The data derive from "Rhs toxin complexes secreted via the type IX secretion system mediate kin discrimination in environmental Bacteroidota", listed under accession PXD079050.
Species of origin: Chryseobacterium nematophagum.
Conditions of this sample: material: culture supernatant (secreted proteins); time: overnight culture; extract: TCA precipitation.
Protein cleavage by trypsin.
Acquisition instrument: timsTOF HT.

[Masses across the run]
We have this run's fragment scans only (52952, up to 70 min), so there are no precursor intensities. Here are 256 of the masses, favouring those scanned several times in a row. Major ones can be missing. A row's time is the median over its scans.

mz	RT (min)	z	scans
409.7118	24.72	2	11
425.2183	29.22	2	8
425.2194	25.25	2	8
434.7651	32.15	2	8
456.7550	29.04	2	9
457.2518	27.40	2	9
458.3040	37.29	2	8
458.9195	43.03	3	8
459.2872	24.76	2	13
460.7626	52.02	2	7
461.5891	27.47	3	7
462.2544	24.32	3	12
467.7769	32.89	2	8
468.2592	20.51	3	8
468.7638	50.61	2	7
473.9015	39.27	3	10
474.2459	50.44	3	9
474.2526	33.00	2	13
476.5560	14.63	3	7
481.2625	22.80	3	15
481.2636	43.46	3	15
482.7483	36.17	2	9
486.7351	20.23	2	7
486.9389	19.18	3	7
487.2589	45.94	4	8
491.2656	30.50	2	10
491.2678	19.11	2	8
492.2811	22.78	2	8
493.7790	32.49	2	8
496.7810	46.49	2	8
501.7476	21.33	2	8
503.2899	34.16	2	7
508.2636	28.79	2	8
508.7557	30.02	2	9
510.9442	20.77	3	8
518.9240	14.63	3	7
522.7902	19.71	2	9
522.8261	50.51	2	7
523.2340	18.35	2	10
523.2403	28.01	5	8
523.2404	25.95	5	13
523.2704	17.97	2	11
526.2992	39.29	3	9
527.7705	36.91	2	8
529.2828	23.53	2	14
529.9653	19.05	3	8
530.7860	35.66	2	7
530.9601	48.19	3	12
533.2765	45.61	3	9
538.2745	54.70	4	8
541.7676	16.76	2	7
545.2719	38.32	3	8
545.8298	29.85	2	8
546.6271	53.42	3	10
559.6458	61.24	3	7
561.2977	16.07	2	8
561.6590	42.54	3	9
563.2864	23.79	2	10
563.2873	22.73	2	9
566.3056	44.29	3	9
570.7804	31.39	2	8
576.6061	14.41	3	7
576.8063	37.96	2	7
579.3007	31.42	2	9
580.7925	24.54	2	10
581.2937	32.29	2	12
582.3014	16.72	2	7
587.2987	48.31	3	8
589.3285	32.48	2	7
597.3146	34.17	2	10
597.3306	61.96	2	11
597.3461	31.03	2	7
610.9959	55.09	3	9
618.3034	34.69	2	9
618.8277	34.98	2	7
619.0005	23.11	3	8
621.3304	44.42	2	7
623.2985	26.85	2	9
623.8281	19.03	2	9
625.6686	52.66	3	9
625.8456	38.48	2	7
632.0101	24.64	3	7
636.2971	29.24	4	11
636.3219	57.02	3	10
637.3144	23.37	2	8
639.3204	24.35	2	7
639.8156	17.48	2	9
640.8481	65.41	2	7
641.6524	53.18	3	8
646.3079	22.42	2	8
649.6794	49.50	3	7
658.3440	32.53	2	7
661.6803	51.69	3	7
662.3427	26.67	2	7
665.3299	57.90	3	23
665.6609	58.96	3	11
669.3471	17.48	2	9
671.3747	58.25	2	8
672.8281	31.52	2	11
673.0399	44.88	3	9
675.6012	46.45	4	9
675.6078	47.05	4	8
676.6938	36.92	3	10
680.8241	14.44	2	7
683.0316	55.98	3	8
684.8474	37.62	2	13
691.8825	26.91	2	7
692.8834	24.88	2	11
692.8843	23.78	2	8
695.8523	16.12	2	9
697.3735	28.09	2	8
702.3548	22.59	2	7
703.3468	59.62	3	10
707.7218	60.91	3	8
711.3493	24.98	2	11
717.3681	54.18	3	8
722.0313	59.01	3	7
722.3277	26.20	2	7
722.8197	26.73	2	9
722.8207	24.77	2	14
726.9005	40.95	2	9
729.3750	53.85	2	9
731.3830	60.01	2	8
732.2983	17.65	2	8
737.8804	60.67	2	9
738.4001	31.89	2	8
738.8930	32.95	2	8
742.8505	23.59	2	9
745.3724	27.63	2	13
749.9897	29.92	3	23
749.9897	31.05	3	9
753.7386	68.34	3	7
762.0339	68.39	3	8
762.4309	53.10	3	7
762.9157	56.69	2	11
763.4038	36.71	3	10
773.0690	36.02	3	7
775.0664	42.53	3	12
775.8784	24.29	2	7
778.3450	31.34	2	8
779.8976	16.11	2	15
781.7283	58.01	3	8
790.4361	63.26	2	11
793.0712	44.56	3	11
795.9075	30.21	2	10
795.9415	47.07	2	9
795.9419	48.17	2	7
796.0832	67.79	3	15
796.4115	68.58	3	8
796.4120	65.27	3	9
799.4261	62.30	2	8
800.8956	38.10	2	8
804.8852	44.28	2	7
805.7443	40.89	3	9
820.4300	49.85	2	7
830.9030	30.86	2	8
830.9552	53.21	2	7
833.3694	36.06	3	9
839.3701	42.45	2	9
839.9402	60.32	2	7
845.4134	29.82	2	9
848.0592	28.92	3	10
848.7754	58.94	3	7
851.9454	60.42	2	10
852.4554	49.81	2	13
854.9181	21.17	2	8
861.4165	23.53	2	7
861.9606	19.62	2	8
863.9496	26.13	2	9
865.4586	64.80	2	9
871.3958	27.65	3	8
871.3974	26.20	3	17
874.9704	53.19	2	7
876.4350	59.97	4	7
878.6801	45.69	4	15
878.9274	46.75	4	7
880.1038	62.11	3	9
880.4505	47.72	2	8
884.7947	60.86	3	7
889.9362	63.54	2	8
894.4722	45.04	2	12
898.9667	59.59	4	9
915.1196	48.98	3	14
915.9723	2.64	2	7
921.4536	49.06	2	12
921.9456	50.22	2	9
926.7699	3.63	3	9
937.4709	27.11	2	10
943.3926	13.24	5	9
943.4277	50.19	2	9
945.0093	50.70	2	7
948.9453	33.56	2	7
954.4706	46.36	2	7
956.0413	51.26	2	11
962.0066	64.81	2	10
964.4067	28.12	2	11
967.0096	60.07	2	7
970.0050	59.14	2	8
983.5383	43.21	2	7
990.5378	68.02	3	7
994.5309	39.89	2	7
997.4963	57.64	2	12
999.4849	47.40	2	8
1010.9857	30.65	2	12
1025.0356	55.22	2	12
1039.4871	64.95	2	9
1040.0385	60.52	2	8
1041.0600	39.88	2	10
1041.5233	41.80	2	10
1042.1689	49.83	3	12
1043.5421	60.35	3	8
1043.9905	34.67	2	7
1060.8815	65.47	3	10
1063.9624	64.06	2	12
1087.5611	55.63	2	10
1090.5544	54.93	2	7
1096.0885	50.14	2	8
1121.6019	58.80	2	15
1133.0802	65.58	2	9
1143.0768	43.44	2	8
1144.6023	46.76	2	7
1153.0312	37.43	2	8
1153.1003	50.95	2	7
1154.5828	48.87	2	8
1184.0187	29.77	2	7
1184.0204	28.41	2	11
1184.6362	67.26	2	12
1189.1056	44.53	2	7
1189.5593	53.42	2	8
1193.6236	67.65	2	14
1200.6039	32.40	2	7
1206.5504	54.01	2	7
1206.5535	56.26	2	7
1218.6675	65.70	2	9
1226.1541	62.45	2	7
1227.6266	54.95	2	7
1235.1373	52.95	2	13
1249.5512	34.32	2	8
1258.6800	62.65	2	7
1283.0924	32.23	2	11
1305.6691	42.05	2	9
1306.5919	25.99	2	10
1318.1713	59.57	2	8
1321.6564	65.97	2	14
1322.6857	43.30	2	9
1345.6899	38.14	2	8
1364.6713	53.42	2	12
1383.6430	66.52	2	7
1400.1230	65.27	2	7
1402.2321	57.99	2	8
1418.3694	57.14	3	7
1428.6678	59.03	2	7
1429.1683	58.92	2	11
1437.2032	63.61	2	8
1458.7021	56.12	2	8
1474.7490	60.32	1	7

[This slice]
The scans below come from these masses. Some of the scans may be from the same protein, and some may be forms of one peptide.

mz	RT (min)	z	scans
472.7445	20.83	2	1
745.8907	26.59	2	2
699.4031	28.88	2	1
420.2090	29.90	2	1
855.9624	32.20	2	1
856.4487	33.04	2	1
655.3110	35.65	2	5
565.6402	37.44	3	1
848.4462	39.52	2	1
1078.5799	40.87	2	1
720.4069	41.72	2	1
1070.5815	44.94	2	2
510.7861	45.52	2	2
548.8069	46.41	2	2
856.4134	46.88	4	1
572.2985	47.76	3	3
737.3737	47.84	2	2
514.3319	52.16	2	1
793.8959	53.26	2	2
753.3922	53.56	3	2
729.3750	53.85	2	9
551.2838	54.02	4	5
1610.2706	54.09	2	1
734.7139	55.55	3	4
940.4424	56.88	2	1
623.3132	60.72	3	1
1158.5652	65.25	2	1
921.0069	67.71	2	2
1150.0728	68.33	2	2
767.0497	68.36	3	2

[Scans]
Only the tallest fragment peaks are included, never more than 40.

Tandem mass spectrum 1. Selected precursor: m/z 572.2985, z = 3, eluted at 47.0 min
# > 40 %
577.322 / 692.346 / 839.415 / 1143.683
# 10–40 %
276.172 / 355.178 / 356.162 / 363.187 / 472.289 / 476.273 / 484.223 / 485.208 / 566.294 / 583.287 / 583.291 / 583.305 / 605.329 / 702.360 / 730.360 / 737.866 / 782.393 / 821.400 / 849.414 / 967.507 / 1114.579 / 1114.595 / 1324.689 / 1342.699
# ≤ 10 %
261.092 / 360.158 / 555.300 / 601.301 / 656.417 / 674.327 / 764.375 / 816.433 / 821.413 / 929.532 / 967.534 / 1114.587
Proposed peptide: QLMEVFKFDTISEK - 0.99
Protein: Antithrombin-III (SERPINC1, P41361, Bos taurus), a common contaminant
Identified fragments: 363.187 -> y(3) | 476.273 -> y(4) | 577.322 -> y(5) | 692.346 -> y(6) | 839.415 -> y(7) | 967.507 -> y(8) | 1114.579 -> y(9) | 1342.699 -> y(11) | 601.301 -> b(5) | 674.327 -> y(6)-H2O | 821.400 -> y(7)-H2O | 1324.689 -> y(11)-H2O | 355.178 -> b(3)-H2O | 356.162 -> b(3)-NH3 | 484.223 -> b(4)-H2O | 485.208 -> b(4)-NH3 | 583.291 -> b(5)-H2O | 730.360 -> b(6)-H2O | 566.294 -> parent-H2O+++ | 261.092 -> internal ME | 276.172 -> internal FK | 360.158 -> internal MEV

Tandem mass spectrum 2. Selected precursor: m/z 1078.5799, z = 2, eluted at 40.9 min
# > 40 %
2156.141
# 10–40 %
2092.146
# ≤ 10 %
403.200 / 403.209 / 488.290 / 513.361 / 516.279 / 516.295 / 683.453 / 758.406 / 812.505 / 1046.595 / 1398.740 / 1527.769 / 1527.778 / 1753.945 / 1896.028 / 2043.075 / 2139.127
Proposed peptide: IM[Oxidation]AALLENNQTEEGIRLPK - 0.90
Protein: Serine--tRNA ligase (D1632_01045, A0A3M7LEJ3)
Identified fragments: 683.453 -> y(6) | 812.505 -> y(7) | 1398.740 -> y(12) | 1527.778 -> y(13) | 1753.945 -> y(15) | 1896.028 -> y(17) | 2043.075 -> y(18) | 403.200 -> b(4) | 516.279 -> b(5) | 758.406 -> b(7) | 488.290 -> a(5) | 2156.141 -> parent

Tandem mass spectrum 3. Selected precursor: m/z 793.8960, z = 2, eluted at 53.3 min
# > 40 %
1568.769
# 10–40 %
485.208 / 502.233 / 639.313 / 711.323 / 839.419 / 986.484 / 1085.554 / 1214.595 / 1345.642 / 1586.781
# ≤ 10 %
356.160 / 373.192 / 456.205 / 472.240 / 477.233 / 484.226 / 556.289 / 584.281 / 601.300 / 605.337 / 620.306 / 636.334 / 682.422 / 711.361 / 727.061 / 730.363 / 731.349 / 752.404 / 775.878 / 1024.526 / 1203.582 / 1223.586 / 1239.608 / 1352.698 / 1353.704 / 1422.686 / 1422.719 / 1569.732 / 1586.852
Relative to scan 1, this peptide measures about 128.10 Da lighter. The peaks in common include that scan's b(5). Shifted by that mass: scan 1's y(7) to 711.323 (y(6) here), y(8) to 839.419 (y(7) here), y(9) to 986.484 (y(8) here), y(11) to 1214.595 (y(10) here).
Proposed peptide: QLMEVFKFDTISE - 0.99
Protein: Antithrombin-III (SERPINC1, P41361, Bos taurus), a common contaminant
Identified fragments: 711.323 -> y(6) | 839.419 -> y(7) | 986.484 -> y(8) | 1085.554 -> y(9) | 1214.595 -> y(10) | 1345.642 -> y(11) | 373.192 -> b(3) | 502.233 -> b(4) | 601.300 -> b(5) | 1239.608 -> b(10) | 620.306 -> b(10)++ | 1352.698 -> b(11) | 356.160 -> b(3)-NH3 | 484.226 -> b(4)-H2O | 485.208 -> b(4)-NH3 | 584.281 -> b(5)-NH3 | 730.363 -> b(6)-H2O | 731.349 -> b(6)-NH3 | 1422.686 -> b(12)-NH3 | 711.361 -> b(12)-H2O++ | 1586.781 -> parent | 477.233 -> internal FDTI | 1353.704 -> b(11) iso1

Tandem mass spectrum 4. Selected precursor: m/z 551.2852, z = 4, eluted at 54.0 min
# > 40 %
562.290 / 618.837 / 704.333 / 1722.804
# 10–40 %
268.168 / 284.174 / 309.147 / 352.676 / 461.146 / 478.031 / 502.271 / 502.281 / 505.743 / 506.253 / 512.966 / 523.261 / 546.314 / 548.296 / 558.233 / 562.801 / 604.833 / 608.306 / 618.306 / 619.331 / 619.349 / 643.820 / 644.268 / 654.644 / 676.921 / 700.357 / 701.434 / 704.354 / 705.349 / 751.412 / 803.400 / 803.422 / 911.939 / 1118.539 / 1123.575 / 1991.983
Proposed peptide: LPGIVAEGRS[Formyl]DLYVSDAFHK - 0.30 or none of these - 0.70
Protein: Antithrombin-III (SERPINC1, P41361, Bos taurus), a common contaminant, if the peptide is right
Identified fragments: 284.174 -> y(2) | 502.281 -> y(4) | 704.333 -> y(6) | 352.676 -> y(6)++ | 803.400 -> y(7) | 1722.804 -> y(15) | 1991.983 -> y(18) | 268.168 -> b(3) | 1123.575 -> b(11) | 562.290 -> b(11)++ | 618.837 -> b(12)++ | 700.357 -> b(13)++

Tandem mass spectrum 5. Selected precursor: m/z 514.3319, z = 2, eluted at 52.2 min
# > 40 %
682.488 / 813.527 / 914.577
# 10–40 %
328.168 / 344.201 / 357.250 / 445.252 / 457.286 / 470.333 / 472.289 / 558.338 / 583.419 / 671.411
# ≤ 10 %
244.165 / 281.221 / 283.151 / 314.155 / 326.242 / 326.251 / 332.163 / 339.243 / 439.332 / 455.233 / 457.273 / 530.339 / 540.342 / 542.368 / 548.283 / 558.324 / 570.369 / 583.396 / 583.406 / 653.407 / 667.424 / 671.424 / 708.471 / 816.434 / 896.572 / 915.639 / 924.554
Proposed peptide: ITMVLILPK - 0.99
Protein: Antithrombin-III (SERPINC1, P41361, Bos taurus), a common contaminant
Identified fragments: 244.165 -> y(2) | 357.250 -> y(3) | 470.333 -> y(4) | 583.419 -> y(5) | 682.488 -> y(6) | 813.527 -> y(7) | 914.577 -> y(8) | 445.252 -> b(4) | 558.338 -> b(5) | 671.411 -> b(6) | 896.572 -> y(8)-H2O | 328.168 -> b(3)-H2O | 653.407 -> b(6)-H2O | 530.339 -> a(5) | 314.155 -> internal TMV-H2O | 326.242 -> internal VLI | 332.163 -> internal TMV | 344.201 -> internal MVL | 439.332 -> internal VLIL | 457.286 -> internal MVLI

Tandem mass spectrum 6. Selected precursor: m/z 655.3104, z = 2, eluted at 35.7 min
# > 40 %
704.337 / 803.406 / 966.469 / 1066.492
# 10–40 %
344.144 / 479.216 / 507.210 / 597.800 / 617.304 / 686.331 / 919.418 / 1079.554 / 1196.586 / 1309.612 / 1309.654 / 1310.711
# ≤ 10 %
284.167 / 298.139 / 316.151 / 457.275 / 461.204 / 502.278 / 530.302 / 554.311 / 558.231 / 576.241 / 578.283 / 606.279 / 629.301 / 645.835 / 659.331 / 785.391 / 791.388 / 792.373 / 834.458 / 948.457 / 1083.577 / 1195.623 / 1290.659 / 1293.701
Proposed peptide: [Formyl]-SDLYVSDAFHK - 0.75 or S[Formyl]DLYVSDAFHK - 0.15
Positional isomers that this scan does not fully resolve.
Protein: Antithrombin-III (SERPINC1, P41361, Bos taurus), a common contaminant
Identified fragments, taking the likeliest candidate: 502.278 -> y(4) | 617.304 -> y(5) | 704.337 -> y(6) | 803.406 -> y(7) | 966.469 -> y(8) | 1079.554 -> y(9) | 597.800 -> y(10)++ | 344.144 -> b(3) | 507.210 -> b(4) | 606.279 -> b(5) | 686.331 -> y(6)-H2O | 785.391 -> y(7)-H2O | 948.457 -> y(8)-H2O | 316.151 -> a(3) | 479.216 -> a(4) | 578.283 -> a(5) | 1309.612 -> parent

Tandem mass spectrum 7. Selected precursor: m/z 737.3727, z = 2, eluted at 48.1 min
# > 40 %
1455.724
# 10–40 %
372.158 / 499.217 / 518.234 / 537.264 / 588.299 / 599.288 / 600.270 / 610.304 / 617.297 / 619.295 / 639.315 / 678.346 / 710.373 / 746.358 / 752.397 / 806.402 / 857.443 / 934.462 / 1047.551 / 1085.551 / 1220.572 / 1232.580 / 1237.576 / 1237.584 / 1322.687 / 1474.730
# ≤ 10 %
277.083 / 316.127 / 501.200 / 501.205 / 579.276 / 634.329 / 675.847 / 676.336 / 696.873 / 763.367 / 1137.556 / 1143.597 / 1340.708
Proposed peptide: QLM[Oxidation]EVFKFDTIS - 0.90
Protein: Antithrombin-III (SERPINC1, P41361, Bos taurus), a common contaminant
Identified fragments: 710.373 -> y(6) | 857.443 -> y(7) | 1085.551 -> y(9) | 1232.580 -> y(10) | 518.234 -> b(4) | 617.297 -> b(5) | 372.158 -> b(3)-NH3 | 501.200 -> b(4)-NH3 | 599.288 -> b(5)-H2O | 600.270 -> b(5)-NH3 | 746.358 -> b(6)-H2O | 1237.584 -> b(10)-H2O | 619.295 -> b(10)-H2O++ | 675.847 -> b(11)-H2O++ | 676.336 -> b(11)-NH3++

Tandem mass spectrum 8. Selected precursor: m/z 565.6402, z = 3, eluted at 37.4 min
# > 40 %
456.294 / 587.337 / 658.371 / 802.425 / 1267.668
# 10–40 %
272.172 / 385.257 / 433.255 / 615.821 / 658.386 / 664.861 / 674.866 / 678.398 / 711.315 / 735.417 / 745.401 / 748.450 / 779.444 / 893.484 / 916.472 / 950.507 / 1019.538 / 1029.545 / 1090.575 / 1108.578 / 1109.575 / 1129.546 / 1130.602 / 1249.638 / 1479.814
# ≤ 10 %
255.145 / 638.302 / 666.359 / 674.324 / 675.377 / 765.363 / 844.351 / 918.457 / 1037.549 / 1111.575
Proposed peptide: SQLVHTLNGSAMALPR - 0.99
Protein: Serine--tRNA ligase (D1632_01045, A0A3M7LEJ3)
Identified fragments: 272.172 -> y(2) | 385.257 -> y(3) | 456.294 -> y(4) | 587.337 -> y(5) | 658.371 -> y(6) | 745.401 -> y(7) | 802.425 -> y(8) | 916.472 -> y(9) | 1029.545 -> y(10) | 1130.602 -> y(11) | 1267.668 -> y(12) | 1479.814 -> y(14) | 666.359 -> b(6) | 779.444 -> b(7) | 893.484 -> b(8) | 950.507 -> b(9) | 1037.549 -> b(10) | 1108.578 -> b(11) | 255.145 -> y(2)-NH3 | 1249.638 -> y(12)-H2O | 674.866 -> y(13)-H2O++ | 1019.538 -> b(10)-H2O | 1090.575 -> b(11)-H2O | 1109.575 -> b(11) iso1

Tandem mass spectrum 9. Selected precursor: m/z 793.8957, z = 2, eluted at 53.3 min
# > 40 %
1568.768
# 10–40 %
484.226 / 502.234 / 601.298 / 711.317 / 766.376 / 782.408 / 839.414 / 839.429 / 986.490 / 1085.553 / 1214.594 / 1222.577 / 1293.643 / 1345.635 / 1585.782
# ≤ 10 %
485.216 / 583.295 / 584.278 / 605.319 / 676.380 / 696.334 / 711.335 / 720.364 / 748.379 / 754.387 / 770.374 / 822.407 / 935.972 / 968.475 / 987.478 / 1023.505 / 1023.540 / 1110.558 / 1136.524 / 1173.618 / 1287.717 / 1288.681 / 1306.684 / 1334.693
Same precursor as scan 3 and at about the same time. The peaks in common include scan 3's b(4), b(5), y(6), y(7), y(8), y(9), y(10) and y(11).
Proposed peptide: QLMEVFKFDTISE - 0.99
Protein: Antithrombin-III (SERPINC1, P41361, Bos taurus), a common contaminant
Identified fragments: 711.317 -> y(6) | 839.414 -> y(7) | 986.490 -> y(8) | 1085.553 -> y(9) | 1214.594 -> y(10) | 1345.635 -> y(11) | 502.234 -> b(4) | 601.298 -> b(5) | 748.379 -> b(6) | 1023.540 -> b(8) | 720.364 -> b(12)++ | 968.475 -> y(8)-H2O | 484.226 -> b(4)-H2O | 583.295 -> b(5)-H2O | 584.278 -> b(5)-NH3 | 1222.577 -> b(10)-NH3 | 1334.693 -> b(11)-H2O

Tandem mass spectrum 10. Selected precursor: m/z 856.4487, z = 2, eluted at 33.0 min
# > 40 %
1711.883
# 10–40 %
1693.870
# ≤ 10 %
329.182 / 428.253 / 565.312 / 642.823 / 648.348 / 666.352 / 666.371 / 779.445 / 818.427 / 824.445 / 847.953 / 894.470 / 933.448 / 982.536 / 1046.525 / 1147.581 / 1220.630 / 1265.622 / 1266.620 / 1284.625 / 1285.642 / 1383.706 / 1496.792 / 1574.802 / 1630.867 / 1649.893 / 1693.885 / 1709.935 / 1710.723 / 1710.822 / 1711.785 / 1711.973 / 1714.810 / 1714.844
Against scan 8, the neutral mass is about 16.98 Da heavier. The peaks in common include scan 8's b(6) and b(7). Shifted by that mass: scan 8's y(9) to 933.448, y(10) to 1046.525, y(11) to 1147.581, y(12) to 1284.625, y(14) to 1496.792.
Proposed peptide: SQLVHTLN[Deamidated]GSAM[Oxidation]ALPR - 0.90
Protein: Serine--tRNA ligase (D1632_01045, A0A3M7LEJ3)
Identified fragments: 818.427 -> y(8) | 933.448 -> y(9) | 1046.525 -> y(10) | 1147.581 -> y(11) | 1284.625 -> y(12) | 642.823 -> y(12)++ | 1383.706 -> y(13) | 1496.792 -> y(14) | 329.182 -> b(3) | 428.253 -> b(4) | 565.312 -> b(5) | 666.352 -> b(6) | 779.445 -> b(7) | 894.470 -> b(8) | 982.536 -> y(10)-CH4SO | 1266.620 -> y(12)-H2O | 648.348 -> b(6)-H2O | 824.445 -> parent-CH4SO++ | 1711.883 -> parent

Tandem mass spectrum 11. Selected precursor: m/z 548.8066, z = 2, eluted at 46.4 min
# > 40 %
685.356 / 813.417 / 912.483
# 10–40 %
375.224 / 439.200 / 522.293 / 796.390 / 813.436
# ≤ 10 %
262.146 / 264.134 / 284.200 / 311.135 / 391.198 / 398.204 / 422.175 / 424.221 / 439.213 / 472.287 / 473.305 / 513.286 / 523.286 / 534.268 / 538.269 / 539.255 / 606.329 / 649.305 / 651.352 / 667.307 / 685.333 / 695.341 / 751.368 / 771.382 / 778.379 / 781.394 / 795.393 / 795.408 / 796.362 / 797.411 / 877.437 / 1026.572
Proposed peptide: ALVQYFLDK - 0.99
Protein: Serine--tRNA ligase (D1632_01045, A0A3M7LEJ3)
Identified fragments: 375.224 -> y(3) | 522.293 -> y(4) | 685.356 -> y(5) | 813.417 -> y(6) | 912.483 -> y(7) | 513.286 -> y(8)++ | 284.200 -> b(3) | 795.408 -> y(6)-H2O | 796.390 -> y(6)-NH3 | 398.204 -> y(6)-H2O++ | 391.198 -> internal VQY | 424.221 -> internal YFL | 439.200 -> internal QYF | 538.269 -> internal VQYF

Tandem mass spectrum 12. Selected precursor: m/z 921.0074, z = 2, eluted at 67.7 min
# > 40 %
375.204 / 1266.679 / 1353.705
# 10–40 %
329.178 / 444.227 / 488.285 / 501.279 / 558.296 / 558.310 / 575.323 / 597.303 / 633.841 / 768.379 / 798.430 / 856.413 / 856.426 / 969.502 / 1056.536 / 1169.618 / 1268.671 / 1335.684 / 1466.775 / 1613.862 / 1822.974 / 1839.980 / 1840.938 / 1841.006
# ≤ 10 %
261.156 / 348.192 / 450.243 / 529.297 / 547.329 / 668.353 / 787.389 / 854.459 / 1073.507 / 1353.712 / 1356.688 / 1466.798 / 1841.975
Proposed peptide: NIFLSPLSISTAFAMTK - 0.99
Protein: Antithrombin-III (SERPINC1, P41361, Bos taurus), a common contaminant
Identified fragments: 450.243 -> y(4) | 597.303 -> y(5) | 668.353 -> y(6) | 856.426 -> y(8) | 969.502 -> y(9) | 1056.536 -> y(10) | 1169.618 -> y(11) | 1266.679 -> y(12) | 633.841 -> y(12)++ | 1353.705 -> y(13) | 1466.798 -> y(14) | 1613.862 -> y(15) | 375.204 -> b(3) | 488.285 -> b(4) | 575.323 -> b(5) | 1335.684 -> y(13)-H2O | 798.430 -> y(15)-H2O++ | 558.296 -> b(5)-NH3 | 348.192 -> internal FLS

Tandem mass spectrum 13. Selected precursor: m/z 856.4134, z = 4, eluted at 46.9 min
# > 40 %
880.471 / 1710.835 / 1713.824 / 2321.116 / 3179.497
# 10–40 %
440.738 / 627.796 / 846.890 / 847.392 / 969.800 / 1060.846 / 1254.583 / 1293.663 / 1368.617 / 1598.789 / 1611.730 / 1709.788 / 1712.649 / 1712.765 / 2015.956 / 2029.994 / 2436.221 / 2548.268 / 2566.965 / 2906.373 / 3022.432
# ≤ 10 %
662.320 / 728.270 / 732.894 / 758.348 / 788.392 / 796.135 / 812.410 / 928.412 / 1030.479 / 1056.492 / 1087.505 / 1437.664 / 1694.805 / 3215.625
Proposed peptide: SGVSADDNEIIYQSHDVEGLGEGAVPHWELAK - 0.60 or none of these - 0.40
Protein: Serine--tRNA ligase (D1632_01045, A0A3M7LEJ3), if the peptide is right
Identified fragments: 880.471 -> y(7) | 440.738 -> y(7)++ | 1293.663 -> y(12) | 812.410 -> y(22)+++ | 2548.268 -> y(23) | 2906.373 -> y(26) | 3179.497 -> y(29) | 788.392 -> y(15)-NH3++ | 1056.492 -> b(20)-H2O++

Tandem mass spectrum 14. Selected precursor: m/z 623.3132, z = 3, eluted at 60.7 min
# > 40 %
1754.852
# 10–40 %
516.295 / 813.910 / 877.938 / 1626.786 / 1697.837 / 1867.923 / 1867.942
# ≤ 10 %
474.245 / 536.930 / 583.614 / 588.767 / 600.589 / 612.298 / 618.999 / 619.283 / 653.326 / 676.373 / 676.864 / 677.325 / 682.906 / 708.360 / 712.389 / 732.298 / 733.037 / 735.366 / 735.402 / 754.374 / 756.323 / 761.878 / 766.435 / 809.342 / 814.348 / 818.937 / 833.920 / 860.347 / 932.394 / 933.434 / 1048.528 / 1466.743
Proposed peptide: LGAC[Carbamidomethyl]N[Deamidated]NTLKQ[Deamidated]LMEVFK - 0.20 or LGAC[Carbamidomethyl]NN[Deamidated]TLKQ[Deamidated]LMEVFK - 0.15 or none of these - 0.65
Positional isomers that this scan does not fully resolve.
Protein: Antithrombin-III (SERPINC1, P41361, Bos taurus), a common contaminant, if the peptide is right
Identified fragments, taking the likeliest candidate: 653.326 -> y(5) | 676.373 -> y(11)++ | 1466.743 -> y(12) | 1626.786 -> y(13) | 813.910 -> y(13)++ | 1697.837 -> y(14) | 1754.852 -> y(15) | 877.938 -> y(15)++ | 732.298 -> b(7) | 1867.942 -> parent

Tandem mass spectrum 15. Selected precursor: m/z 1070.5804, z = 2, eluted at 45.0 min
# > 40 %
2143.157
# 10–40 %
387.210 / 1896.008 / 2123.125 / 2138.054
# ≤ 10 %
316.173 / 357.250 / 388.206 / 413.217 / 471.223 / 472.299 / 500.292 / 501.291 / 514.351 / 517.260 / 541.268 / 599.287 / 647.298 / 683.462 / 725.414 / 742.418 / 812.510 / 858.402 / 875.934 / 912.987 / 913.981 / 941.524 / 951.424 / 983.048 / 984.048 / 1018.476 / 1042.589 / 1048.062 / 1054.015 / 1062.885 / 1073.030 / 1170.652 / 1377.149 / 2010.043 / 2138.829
Compared with scan 2, this peptide measures about 16.00 Da lighter. Shared peaks include scan 2's y(6), y(7) and y(17). Shifted by that mass: scan 2's b(4) to 387.210, b(5) to 500.292, b(7) to 742.418.
Proposed peptide: IMAALLENNQTEEGIRLPK - 0.99
Protein: Serine--tRNA ligase (D1632_01045, A0A3M7LEJ3)
Identified fragments: 357.250 -> y(3) | 683.462 -> y(6) | 812.510 -> y(7) | 941.524 -> y(8) | 1042.589 -> y(9) | 1170.652 -> y(10) | 912.987 -> y(16)++ | 1896.008 -> y(17) | 316.173 -> b(3) | 387.210 -> b(4) | 500.292 -> b(5) | 742.418 -> b(7) | 2010.043 -> y(18)-NH3 | 472.299 -> a(5) | 471.223 -> internal LENN

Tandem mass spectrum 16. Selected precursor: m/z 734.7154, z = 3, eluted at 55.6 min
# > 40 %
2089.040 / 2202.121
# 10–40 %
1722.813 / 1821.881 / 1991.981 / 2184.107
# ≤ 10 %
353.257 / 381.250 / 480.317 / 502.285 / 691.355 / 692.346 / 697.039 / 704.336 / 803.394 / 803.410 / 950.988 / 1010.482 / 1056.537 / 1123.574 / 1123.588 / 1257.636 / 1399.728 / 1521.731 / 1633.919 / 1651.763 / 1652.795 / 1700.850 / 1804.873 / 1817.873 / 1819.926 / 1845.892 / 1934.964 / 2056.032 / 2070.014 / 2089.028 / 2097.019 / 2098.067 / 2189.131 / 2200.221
Proposed peptide: LPGIVAEGRS[Formyl]DLYVSDAFHK - 0.80 or none of these - 0.20
Protein: Antithrombin-III (SERPINC1, P41361, Bos taurus), a common contaminant, if the peptide is right
Identified fragments: 502.285 -> y(4) | 704.336 -> y(6) | 803.410 -> y(7) | 1651.763 -> y(14) | 1722.813 -> y(15) | 1821.881 -> y(16) | 1934.964 -> y(17) | 1991.981 -> y(18) | 2089.040 -> y(19) | 381.250 -> b(4) | 480.317 -> b(5) | 1123.574 -> b(11) | 1399.728 -> b(13) | 1700.850 -> b(16) | 2056.032 -> b(19) | 1804.873 -> y(16)-NH3 | 691.355 -> b(13)-H2O++ | 950.988 -> b(18)-H2O++ | 353.257 -> a(4) | 2202.121 -> parent

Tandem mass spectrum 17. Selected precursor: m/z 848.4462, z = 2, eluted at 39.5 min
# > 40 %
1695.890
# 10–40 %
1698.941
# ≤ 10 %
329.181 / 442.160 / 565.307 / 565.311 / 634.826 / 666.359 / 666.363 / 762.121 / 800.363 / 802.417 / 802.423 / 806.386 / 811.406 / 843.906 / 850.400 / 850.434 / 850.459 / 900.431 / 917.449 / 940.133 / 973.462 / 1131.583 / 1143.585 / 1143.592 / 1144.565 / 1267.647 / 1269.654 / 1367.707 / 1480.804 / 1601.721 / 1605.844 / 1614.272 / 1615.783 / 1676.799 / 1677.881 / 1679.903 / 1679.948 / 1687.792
Against scan 8, this peptide measures about 0.98 Da heavier. Shared peaks include scan 8's b(6) and y(8). Moved by the same mass: scan 8's y(9) to 917.449, y(11) to 1131.583, y(14) to 1480.804.
Proposed peptide: SQLVHTLN[Deamidated]GSAMALPR - 0.85 or none of these - 0.15
Protein: Serine--tRNA ligase (D1632_01045, A0A3M7LEJ3)
Identified fragments: 802.423 -> y(8) | 917.449 -> y(9) | 1131.583 -> y(11) | 634.826 -> y(12)++ | 1367.707 -> y(13) | 1480.804 -> y(14) | 329.181 -> b(3) | 565.311 -> b(5) | 666.359 -> b(6) | 900.431 -> y(9)-NH3 | 1695.890 -> parent

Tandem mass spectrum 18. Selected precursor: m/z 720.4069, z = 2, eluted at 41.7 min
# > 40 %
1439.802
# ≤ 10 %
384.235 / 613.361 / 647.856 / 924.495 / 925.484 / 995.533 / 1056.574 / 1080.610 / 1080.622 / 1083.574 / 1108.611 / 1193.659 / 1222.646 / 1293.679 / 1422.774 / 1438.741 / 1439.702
Proposed peptide: DVLLEERDLPIK - 0.70 or none of these - 0.30
Protein: Serine--tRNA ligase (D1632_01045, A0A3M7LEJ3), if the peptide is right
Identified fragments: 613.361 -> y(10)++ | 1083.574 -> b(9) | 1293.679 -> b(11) | 1439.802 -> parent

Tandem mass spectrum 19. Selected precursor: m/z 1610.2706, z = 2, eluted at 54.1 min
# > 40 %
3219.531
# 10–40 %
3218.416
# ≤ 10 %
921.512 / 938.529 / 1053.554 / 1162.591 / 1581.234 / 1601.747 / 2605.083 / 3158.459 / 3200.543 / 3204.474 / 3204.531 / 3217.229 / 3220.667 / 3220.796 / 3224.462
Proposed peptide: VQ[Deamidated]NALGQIIN[Deamidated]GYYDSGTNFPANYSIDVQR - 0.20 or VQNALGQ[Deamidated]IIN[Deamidated]GYYDSGTNFPANYSIDVQR - 0.20 or VQN[Deamidated]ALGQIIN[Deamidated]GYYDSGTNFPANYSIDVQR - 0.15 or none of these - 0.45
Positional isomers that this scan does not fully resolve.
Protein: Thiol-activated cytolysin (D1632_04095, A0A3M7LHV7), if the peptide is right
Identified fragments, taking the likeliest candidate: 1162.591 -> y(10) | 938.529 -> b(9) | 1053.554 -> b(10) | 921.512 -> b(9)-NH3 | 1601.747 -> parent-NH3++ | 3219.531 -> parent

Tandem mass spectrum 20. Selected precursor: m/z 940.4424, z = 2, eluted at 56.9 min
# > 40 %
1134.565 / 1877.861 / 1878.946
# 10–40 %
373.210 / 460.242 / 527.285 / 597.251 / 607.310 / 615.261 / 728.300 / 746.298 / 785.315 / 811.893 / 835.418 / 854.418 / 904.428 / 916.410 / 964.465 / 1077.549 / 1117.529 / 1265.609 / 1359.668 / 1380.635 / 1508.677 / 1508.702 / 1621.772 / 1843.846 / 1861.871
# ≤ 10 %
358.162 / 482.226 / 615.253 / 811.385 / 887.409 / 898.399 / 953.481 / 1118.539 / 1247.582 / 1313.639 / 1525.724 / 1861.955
Proposed peptide: EQ[Deamidated]LQDMGLEDLFSPEK - 0.95
Protein: Antithrombin-III (SERPINC1, P41361, Bos taurus), a common contaminant
Identified fragments: 373.210 -> y(3) | 460.242 -> y(4) | 607.310 -> y(5) | 835.418 -> y(7) | 964.465 -> y(8) | 1077.549 -> y(9) | 1134.565 -> y(10) | 1265.609 -> y(11) | 1380.635 -> y(12) | 1508.702 -> y(13) | 1621.772 -> y(14) | 811.385 -> y(14)++ | 615.261 -> b(5) | 746.298 -> b(6) | 916.410 -> b(8) | 1117.529 -> y(10)-NH3 | 1247.582 -> y(11)-H2O | 482.226 -> b(4)-H2O | 597.251 -> b(5)-H2O | 728.300 -> b(6)-H2O | 785.315 -> b(7)-H2O | 898.399 -> b(8)-H2O | 358.162 -> internal LED | 811.893 -> y(14)++ iso1 | 1118.539 -> y(10)-NH3 iso1

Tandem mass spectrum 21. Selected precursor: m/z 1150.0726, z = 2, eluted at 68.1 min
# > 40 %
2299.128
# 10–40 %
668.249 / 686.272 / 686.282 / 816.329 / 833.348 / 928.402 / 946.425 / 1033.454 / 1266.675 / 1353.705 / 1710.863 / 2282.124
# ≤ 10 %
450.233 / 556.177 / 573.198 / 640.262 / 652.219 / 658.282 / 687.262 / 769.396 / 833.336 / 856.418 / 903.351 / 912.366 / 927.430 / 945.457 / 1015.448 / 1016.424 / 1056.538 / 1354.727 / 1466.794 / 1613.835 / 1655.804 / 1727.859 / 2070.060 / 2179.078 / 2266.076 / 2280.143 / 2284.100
Proposed peptide: NN[Deamidated]NDNIFLSPLSISTAFAMTK - 0.35 or N[Deamidated]NNDNIFLSPLSISTAFAMTK - 0.30 or NNNDN[Deamidated]IFLSPLSISTAFAMTK - 0.15 or NNN[Deamidated]DNIFLSPLSISTAFAMTK - 0.15
Positional isomers that this scan does not fully resolve.
Protein: Antithrombin-III (SERPINC1, P41361, Bos taurus), a common contaminant
Identified fragments, taking the likeliest candidate: 450.233 -> y(4) | 769.396 -> y(7) | 856.418 -> y(8) | 1056.538 -> y(10) | 1266.675 -> y(12) | 1353.705 -> y(13) | 1466.794 -> y(14) | 1613.835 -> y(15) | 2070.060 -> y(19) | 573.198 -> b(5) | 686.272 -> b(6) | 833.348 -> b(7) | 946.425 -> b(8) | 1033.454 -> b(9) | 816.329 -> b(7)-NH3 | 928.402 -> b(8)-H2O | 1015.448 -> b(9)-H2O | 1016.424 -> b(9)-NH3 | 658.282 -> a(6) | 2299.128 -> parent

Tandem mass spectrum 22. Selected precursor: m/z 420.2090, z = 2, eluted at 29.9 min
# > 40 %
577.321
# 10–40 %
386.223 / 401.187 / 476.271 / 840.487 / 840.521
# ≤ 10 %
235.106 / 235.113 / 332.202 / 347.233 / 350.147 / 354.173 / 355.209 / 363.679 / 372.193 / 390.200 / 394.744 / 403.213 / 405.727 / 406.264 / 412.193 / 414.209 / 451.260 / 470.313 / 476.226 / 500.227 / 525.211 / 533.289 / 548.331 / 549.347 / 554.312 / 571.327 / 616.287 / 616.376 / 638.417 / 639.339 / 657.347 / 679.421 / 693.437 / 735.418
Proposed peptide: FDTISEK - 0.25 or none of these - 0.75
Protein: Antithrombin-III (SERPINC1, P41361, Bos taurus), a common contaminant, if the peptide is right
Identified fragments: 476.271 -> y(4) | 577.321 -> y(5) | 235.106 -> a(2)

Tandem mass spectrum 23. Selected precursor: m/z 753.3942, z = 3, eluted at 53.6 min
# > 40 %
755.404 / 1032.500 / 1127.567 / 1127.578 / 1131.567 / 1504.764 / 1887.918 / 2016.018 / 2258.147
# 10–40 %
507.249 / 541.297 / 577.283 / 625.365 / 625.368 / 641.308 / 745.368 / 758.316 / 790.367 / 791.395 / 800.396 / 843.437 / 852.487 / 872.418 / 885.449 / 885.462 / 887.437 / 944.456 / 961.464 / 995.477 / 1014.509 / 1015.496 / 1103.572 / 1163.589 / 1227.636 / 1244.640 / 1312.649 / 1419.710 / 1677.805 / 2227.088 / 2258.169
Proposed peptide: IEKPENSYAVLEEMVEHIK - 0.90
Protein: Serine--tRNA ligase (D1632_01045, A0A3M7LEJ3)
Identified fragments: 625.368 -> y(5) | 885.449 -> y(7) | 1127.578 -> y(9) | 1887.918 -> y(16) | 944.456 -> y(16)++ | 2016.018 -> y(17) | 961.464 -> b(8) | 1032.500 -> b(9) | 1131.567 -> b(10) | 1244.640 -> b(11) | 1227.636 -> b(11)-NH3 | 1103.572 -> a(10) | 2258.147 -> parent

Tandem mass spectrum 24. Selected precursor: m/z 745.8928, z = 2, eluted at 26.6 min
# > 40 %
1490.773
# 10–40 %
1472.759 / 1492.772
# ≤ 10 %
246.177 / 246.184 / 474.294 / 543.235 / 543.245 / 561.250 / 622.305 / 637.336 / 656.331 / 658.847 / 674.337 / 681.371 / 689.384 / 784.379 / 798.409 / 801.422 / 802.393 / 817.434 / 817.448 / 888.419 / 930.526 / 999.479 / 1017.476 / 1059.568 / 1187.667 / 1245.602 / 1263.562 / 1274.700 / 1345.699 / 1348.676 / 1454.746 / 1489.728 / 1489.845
Proposed peptide: ESSKELQSQLDVK - 0.99
Protein: Serine--tRNA ligase (D1632_01045, A0A3M7LEJ3)
Identified fragments: 246.184 -> y(2) | 474.294 -> y(4) | 689.384 -> y(6) | 817.448 -> y(7) | 930.526 -> y(8) | 1059.568 -> y(9) | 1187.667 -> y(10) | 1274.700 -> y(11) | 681.371 -> y(12)++ | 561.250 -> b(5) | 674.337 -> b(6) | 802.393 -> b(7) | 1017.476 -> b(9) | 1245.602 -> b(11) | 543.245 -> b(5)-H2O | 656.331 -> b(6)-H2O | 784.379 -> b(7)-H2O | 999.479 -> b(9)-H2O | 1490.773 -> parent

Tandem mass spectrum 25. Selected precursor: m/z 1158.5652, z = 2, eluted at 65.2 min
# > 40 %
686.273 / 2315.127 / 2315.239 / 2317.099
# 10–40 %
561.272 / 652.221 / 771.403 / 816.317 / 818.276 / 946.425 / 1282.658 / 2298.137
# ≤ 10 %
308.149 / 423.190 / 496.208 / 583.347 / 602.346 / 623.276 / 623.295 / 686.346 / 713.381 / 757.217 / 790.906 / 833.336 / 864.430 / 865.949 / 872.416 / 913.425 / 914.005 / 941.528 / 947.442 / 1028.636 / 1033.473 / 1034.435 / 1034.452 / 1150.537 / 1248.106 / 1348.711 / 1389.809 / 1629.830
Proposed peptide: NN[Deamidated]NDNIFLSPLSISTAFAM[Oxidation]TK as its M+1 isotope - 0.20 or N[Deamidated]NNDNIFLSPLSISTAFAM[Oxidation]TK as its M+1 isotope - 0.05 or none of these - 0.75
Protein: Antithrombin-III (SERPINC1, P41361, Bos taurus), a common contaminant, if the peptide is right
Identified fragments, taking the likeliest candidate: 872.416 -> y(8) | 1282.658 -> y(12) | 1629.830 -> y(15) | 686.273 -> b(6) | 833.336 -> b(7) | 946.425 -> b(8) | 1033.473 -> b(9) | 816.317 -> b(7)-NH3 | 2315.127 -> parent

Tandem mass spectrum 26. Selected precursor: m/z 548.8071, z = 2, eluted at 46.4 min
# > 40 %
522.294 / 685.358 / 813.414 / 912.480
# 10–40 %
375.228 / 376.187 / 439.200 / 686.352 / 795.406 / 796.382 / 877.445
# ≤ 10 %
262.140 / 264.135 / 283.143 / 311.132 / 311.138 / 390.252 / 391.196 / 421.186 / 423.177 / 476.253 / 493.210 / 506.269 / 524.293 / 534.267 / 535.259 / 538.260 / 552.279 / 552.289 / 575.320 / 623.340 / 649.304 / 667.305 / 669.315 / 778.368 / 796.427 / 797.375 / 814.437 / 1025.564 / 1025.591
Same precursor as scan 11 and at about the same time. The peaks in common include that scan's y(3), y(4), y(5), y(6) and y(7).
Proposed peptide: ALVQYFLDK - 0.99
Protein: Serine--tRNA ligase (D1632_01045, A0A3M7LEJ3)
Identified fragments: 262.140 -> y(2) | 375.228 -> y(3) | 522.294 -> y(4) | 685.358 -> y(5) | 813.414 -> y(6) | 912.480 -> y(7) | 1025.564 -> y(8) | 575.320 -> b(5) | 795.406 -> y(6)-H2O | 796.382 -> y(6)-NH3 | 283.143 -> internal YF-CO | 311.138 -> internal YF | 376.187 -> internal FLD | 391.196 -> internal VQY | 439.200 -> internal QYF | 552.279 -> internal QYFL

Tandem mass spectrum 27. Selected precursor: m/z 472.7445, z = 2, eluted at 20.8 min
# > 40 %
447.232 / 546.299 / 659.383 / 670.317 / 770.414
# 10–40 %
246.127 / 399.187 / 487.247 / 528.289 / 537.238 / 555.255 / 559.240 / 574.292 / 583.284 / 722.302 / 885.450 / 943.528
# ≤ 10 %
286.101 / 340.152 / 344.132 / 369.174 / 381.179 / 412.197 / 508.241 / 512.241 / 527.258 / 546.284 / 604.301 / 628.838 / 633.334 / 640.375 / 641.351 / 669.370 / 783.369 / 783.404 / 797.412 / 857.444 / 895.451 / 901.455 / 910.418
Proposed peptide: SSE[Dehydrated]LVSANR - 0.85 or none of these - 0.15
Protein: Antithrombin-III (SERPINC1, P41361, Bos taurus), a common contaminant
Identified fragments: 447.232 -> y(4) | 546.299 -> y(5) | 659.383 -> y(6) | 770.414 -> y(7) | 857.444 -> y(8) | 286.101 -> b(3) | 399.187 -> b(4) | 528.289 -> y(5)-H2O | 381.179 -> b(4)-H2O

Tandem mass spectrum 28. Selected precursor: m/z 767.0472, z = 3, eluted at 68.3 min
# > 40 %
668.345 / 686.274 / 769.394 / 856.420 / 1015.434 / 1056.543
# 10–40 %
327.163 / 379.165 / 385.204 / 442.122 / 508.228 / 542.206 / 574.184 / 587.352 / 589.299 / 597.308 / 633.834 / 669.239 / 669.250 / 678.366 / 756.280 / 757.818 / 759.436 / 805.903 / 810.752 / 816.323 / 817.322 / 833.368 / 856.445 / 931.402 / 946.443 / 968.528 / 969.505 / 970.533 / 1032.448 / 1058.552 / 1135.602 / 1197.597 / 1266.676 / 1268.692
Proposed peptide: NN[Deamidated]NDNIFLSPLSISTAFAMTK - 0.45 or NNN[Deamidated]DNIFLSPLSISTAFAMTK - 0.20 or N[Deamidated]NNDNIFLSPLSISTAFAMTK - 0.15 or none of these - 0.20
Positional isomers that this scan does not fully resolve.
Protein: Antithrombin-III (SERPINC1, P41361, Bos taurus), a common contaminant
Identified fragments, taking the likeliest candidate: 597.308 -> y(5) | 668.345 -> y(6) | 769.394 -> y(7) | 385.204 -> y(7)++ | 856.420 -> y(8) | 969.505 -> y(9) | 1056.543 -> y(10) | 1266.676 -> y(12) | 633.834 -> y(12)++ | 686.274 -> b(6) | 946.443 -> b(8) | 442.122 -> b(4)-NH3 | 669.250 -> b(6)-NH3 | 816.323 -> b(7)-NH3

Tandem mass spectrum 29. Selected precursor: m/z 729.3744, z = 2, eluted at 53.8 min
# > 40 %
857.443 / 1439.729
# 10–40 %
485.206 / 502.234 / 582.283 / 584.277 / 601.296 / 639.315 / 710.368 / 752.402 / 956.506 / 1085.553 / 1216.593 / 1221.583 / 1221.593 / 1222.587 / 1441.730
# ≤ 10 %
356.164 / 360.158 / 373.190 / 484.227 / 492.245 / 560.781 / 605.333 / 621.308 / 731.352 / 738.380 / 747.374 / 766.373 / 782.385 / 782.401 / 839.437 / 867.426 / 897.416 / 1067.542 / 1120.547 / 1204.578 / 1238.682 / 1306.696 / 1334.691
Against scan 7, the neutral mass is about 16.00 Da lighter. Recurring here: scan 7's y(6), y(7) and y(9). Moved by the same mass: that scan's b(4) to 502.234, b(5) to 601.296, y(10) to 1216.593.
Proposed peptide: QLMEVFKFDTIS - 0.99
Protein: Antithrombin-III (SERPINC1, P41361, Bos taurus), a common contaminant
Identified fragments: 582.283 -> y(5) | 710.368 -> y(6) | 857.443 -> y(7) | 956.506 -> y(8) | 1085.553 -> y(9) | 1216.593 -> y(10) | 373.190 -> b(3) | 502.234 -> b(4) | 601.296 -> b(5) | 839.437 -> y(7)-H2O | 1067.542 -> y(9)-H2O | 356.164 -> b(3)-NH3 | 484.227 -> b(4)-H2O | 485.206 -> b(4)-NH3 | 584.277 -> b(5)-NH3 | 731.352 -> b(6)-NH3 | 1120.547 -> b(9)-H2O | 560.781 -> b(9)-H2O++ | 1221.593 -> b(10)-H2O | 1222.587 -> b(10)-NH3 | 1334.691 -> b(11)-H2O | 360.158 -> internal MEV | 492.245 -> internal KFDT

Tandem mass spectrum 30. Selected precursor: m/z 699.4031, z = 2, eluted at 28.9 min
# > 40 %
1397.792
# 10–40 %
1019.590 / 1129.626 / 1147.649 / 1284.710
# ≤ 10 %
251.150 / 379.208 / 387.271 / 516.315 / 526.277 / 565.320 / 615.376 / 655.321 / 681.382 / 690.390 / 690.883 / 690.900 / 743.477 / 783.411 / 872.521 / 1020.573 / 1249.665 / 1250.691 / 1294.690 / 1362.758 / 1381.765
Proposed peptide: LHQFEKVEIVR - 0.99
Protein: Serine--tRNA ligase (D1632_01045, A0A3M7LEJ3)
Identified fragments: 387.271 -> y(3) | 516.315 -> y(4) | 615.376 -> y(5) | 743.477 -> y(6) | 872.521 -> y(7) | 1019.590 -> y(8) | 1147.649 -> y(9) | 1284.710 -> y(10) | 251.150 -> b(2) | 379.208 -> b(3) | 526.277 -> b(4) | 655.321 -> b(5) | 783.411 -> b(6) | 565.320 -> y(9)-H2O++ | 690.390 -> parent-H2O++ | 690.883 -> parent-NH3++ | 1397.792 -> parent

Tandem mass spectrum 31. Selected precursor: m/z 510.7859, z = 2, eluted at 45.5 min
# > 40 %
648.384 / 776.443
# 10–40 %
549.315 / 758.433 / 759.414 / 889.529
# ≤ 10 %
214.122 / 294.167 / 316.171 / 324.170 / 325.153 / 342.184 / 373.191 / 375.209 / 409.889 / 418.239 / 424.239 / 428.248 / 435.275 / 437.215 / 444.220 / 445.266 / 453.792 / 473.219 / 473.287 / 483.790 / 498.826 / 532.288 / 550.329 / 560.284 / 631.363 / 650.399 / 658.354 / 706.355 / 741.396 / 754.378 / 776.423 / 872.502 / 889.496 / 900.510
Proposed peptide: MLQVNFLR - 0.99
Protein: Serine--tRNA ligase (D1632_01045, A0A3M7LEJ3)
Identified fragments: 435.275 -> y(3) | 549.315 -> y(4) | 648.384 -> y(5) | 776.443 -> y(6) | 889.529 -> y(7) | 445.266 -> y(7)++ | 373.191 -> b(3) | 532.288 -> y(4)-NH3 | 631.363 -> y(5)-NH3 | 759.414 -> y(6)-NH3 | 872.502 -> y(7)-NH3

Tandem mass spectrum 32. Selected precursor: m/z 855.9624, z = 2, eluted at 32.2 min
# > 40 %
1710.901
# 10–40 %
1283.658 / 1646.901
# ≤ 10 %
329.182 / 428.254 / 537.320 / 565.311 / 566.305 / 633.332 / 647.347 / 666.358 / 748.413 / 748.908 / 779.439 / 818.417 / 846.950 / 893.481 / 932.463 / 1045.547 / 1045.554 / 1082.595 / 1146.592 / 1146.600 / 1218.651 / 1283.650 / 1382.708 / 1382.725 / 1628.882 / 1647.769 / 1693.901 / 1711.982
Compared with scan 10, this peptide measures about 0.97 Da lighter. Recurring here: that scan's b(3), b(4), b(5), b(6), b(7) and y(8). Moved by the same mass: that scan's b(8) to 893.481, y(9) to 932.463, y(10) to 1045.547, y(11) to 1146.592, y(12) to 1283.650.
Proposed peptide: SQLVHTLNGSAM[Oxidation]ALPR - 0.90
Protein: Serine--tRNA ligase (D1632_01045, A0A3M7LEJ3)
Identified fragments: 818.417 -> y(8) | 932.463 -> y(9) | 1045.547 -> y(10) | 1146.592 -> y(11) | 1283.650 -> y(12) | 1382.725 -> y(13) | 748.413 -> y(14)++ | 329.182 -> b(3) | 428.254 -> b(4) | 565.311 -> b(5) | 666.358 -> b(6) | 779.439 -> b(7) | 893.481 -> b(8) | 1082.595 -> y(11)-CH4SO | 633.332 -> y(12)-H2O++ | 846.950 -> parent-H2O++ | 1710.901 -> parent | 748.908 -> y(14)++ iso1

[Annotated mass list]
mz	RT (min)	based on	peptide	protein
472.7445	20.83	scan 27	SSE[Dehydrated]LVSANR	SERPINC1 of Bos taurus, a contaminant
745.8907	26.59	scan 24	ESSKELQSQLDVK	Serine--tRNA ligase (A0A3M7LEJ3)
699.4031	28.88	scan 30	LHQFEKVEIVR	Serine--tRNA ligase (A0A3M7LEJ3)
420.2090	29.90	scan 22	FDTISEK (only a guess)	SERPINC1 of Bos taurus, a contaminant, if the peptide is right
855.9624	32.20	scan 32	SQLVHTLNGSAM[Oxidation]ALPR	Serine--tRNA ligase (A0A3M7LEJ3)
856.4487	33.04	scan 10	SQLVHTLN[Deamidated]GSAM[Oxidation]ALPR	Serine--tRNA ligase (A0A3M7LEJ3)
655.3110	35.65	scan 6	[Formyl]-SDLYVSDAFHK (site uncertain)	SERPINC1 of Bos taurus, a contaminant
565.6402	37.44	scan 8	SQLVHTLNGSAMALPR	Serine--tRNA ligase (A0A3M7LEJ3)
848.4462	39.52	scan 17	SQLVHTLN[Deamidated]GSAMALPR	Serine--tRNA ligase (A0A3M7LEJ3)
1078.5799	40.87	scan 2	IM[Oxidation]AALLENNQTEEGIRLPK	Serine--tRNA ligase (A0A3M7LEJ3)
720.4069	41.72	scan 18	DVLLEERDLPIK (uncertain)	Serine--tRNA ligase (A0A3M7LEJ3), if the peptide is right
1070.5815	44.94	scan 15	IMAALLENNQTEEGIRLPK	Serine--tRNA ligase (A0A3M7LEJ3)
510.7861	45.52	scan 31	MLQVNFLR	Serine--tRNA ligase (A0A3M7LEJ3)
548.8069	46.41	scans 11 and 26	ALVQYFLDK	Serine--tRNA ligase (A0A3M7LEJ3)
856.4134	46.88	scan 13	SGVSADDNEIIYQSHDVEGLGEGAVPHWELAK (uncertain)	Serine--tRNA ligase (A0A3M7LEJ3), if the peptide is right
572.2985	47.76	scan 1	QLMEVFKFDTISEK	SERPINC1 of Bos taurus, a contaminant
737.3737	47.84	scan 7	QLM[Oxidation]EVFKFDTIS	SERPINC1 of Bos taurus, a contaminant
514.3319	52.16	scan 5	ITMVLILPK	SERPINC1 of Bos taurus, a contaminant
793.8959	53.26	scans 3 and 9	QLMEVFKFDTISE	SERPINC1 of Bos taurus, a contaminant
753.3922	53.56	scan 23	IEKPENSYAVLEEMVEHIK	Serine--tRNA ligase (A0A3M7LEJ3)
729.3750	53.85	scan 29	QLMEVFKFDTIS	SERPINC1 of Bos taurus, a contaminant
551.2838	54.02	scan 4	LPGIVAEGRS[Formyl]DLYVSDAFHK (only a guess)	SERPINC1 of Bos taurus, a contaminant, if the peptide is right
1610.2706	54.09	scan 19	VQ[Deamidated]NALGQIIN[Deamidated]GYYDSGTNFPANYSIDVQR (only a guess)	Thiol-activated cytolysin (A0A3M7LHV7), if the peptide is right
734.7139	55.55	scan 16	LPGIVAEGRS[Formyl]DLYVSDAFHK (uncertain)	SERPINC1 of Bos taurus, a contaminant, if the peptide is right
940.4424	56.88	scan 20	EQ[Deamidated]LQDMGLEDLFSPEK	SERPINC1 of Bos taurus, a contaminant
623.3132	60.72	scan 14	LGAC[Carbamidomethyl]N[Deamidated]NTLKQ[Deamidated]LMEVFK (only a guess)	SERPINC1 of Bos taurus, a contaminant, if the peptide is right
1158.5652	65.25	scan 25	NN[Deamidated]NDNIFLSPLSISTAFAM[Oxidation]TK as its M+1 isotope (only a guess)	SERPINC1 of Bos taurus, a contaminant, if the peptide is right
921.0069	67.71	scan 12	NIFLSPLSISTAFAMTK	SERPINC1 of Bos taurus, a contaminant
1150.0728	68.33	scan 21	NN[Deamidated]NDNIFLSPLSISTAFAMTK (site uncertain)	SERPINC1 of Bos taurus, a contaminant
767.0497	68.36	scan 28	NN[Deamidated]NDNIFLSPLSISTAFAMTK (site uncertain)	SERPINC1 of Bos taurus, a contaminant

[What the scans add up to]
- Scans 1, 3, 5, 6, 7, 9, 12, 20, 21, 27, 28 and 29: 9 peptides of Antithrombin-III (SERPINC1, P41361, Bos taurus), a common contaminant. These scans cover residues 104-124, 134-147, 170-178, 312-320, 366-381 and 393-403 of its 465 residues. Scans 4, 14, 16, 22 and 25 may belong here too.
- Scans 2, 8, 10, 11, 15, 17, 23, 24, 26, 30, 31 and 32: 7 peptides of Serine--tRNA ligase (D1632_01045, A0A3M7LEJ3). These scans cover residues 1-8, 84-96, 179-187, 280-309 and 376-410 of its 423 residues. Scans 13 and 18 may belong here too.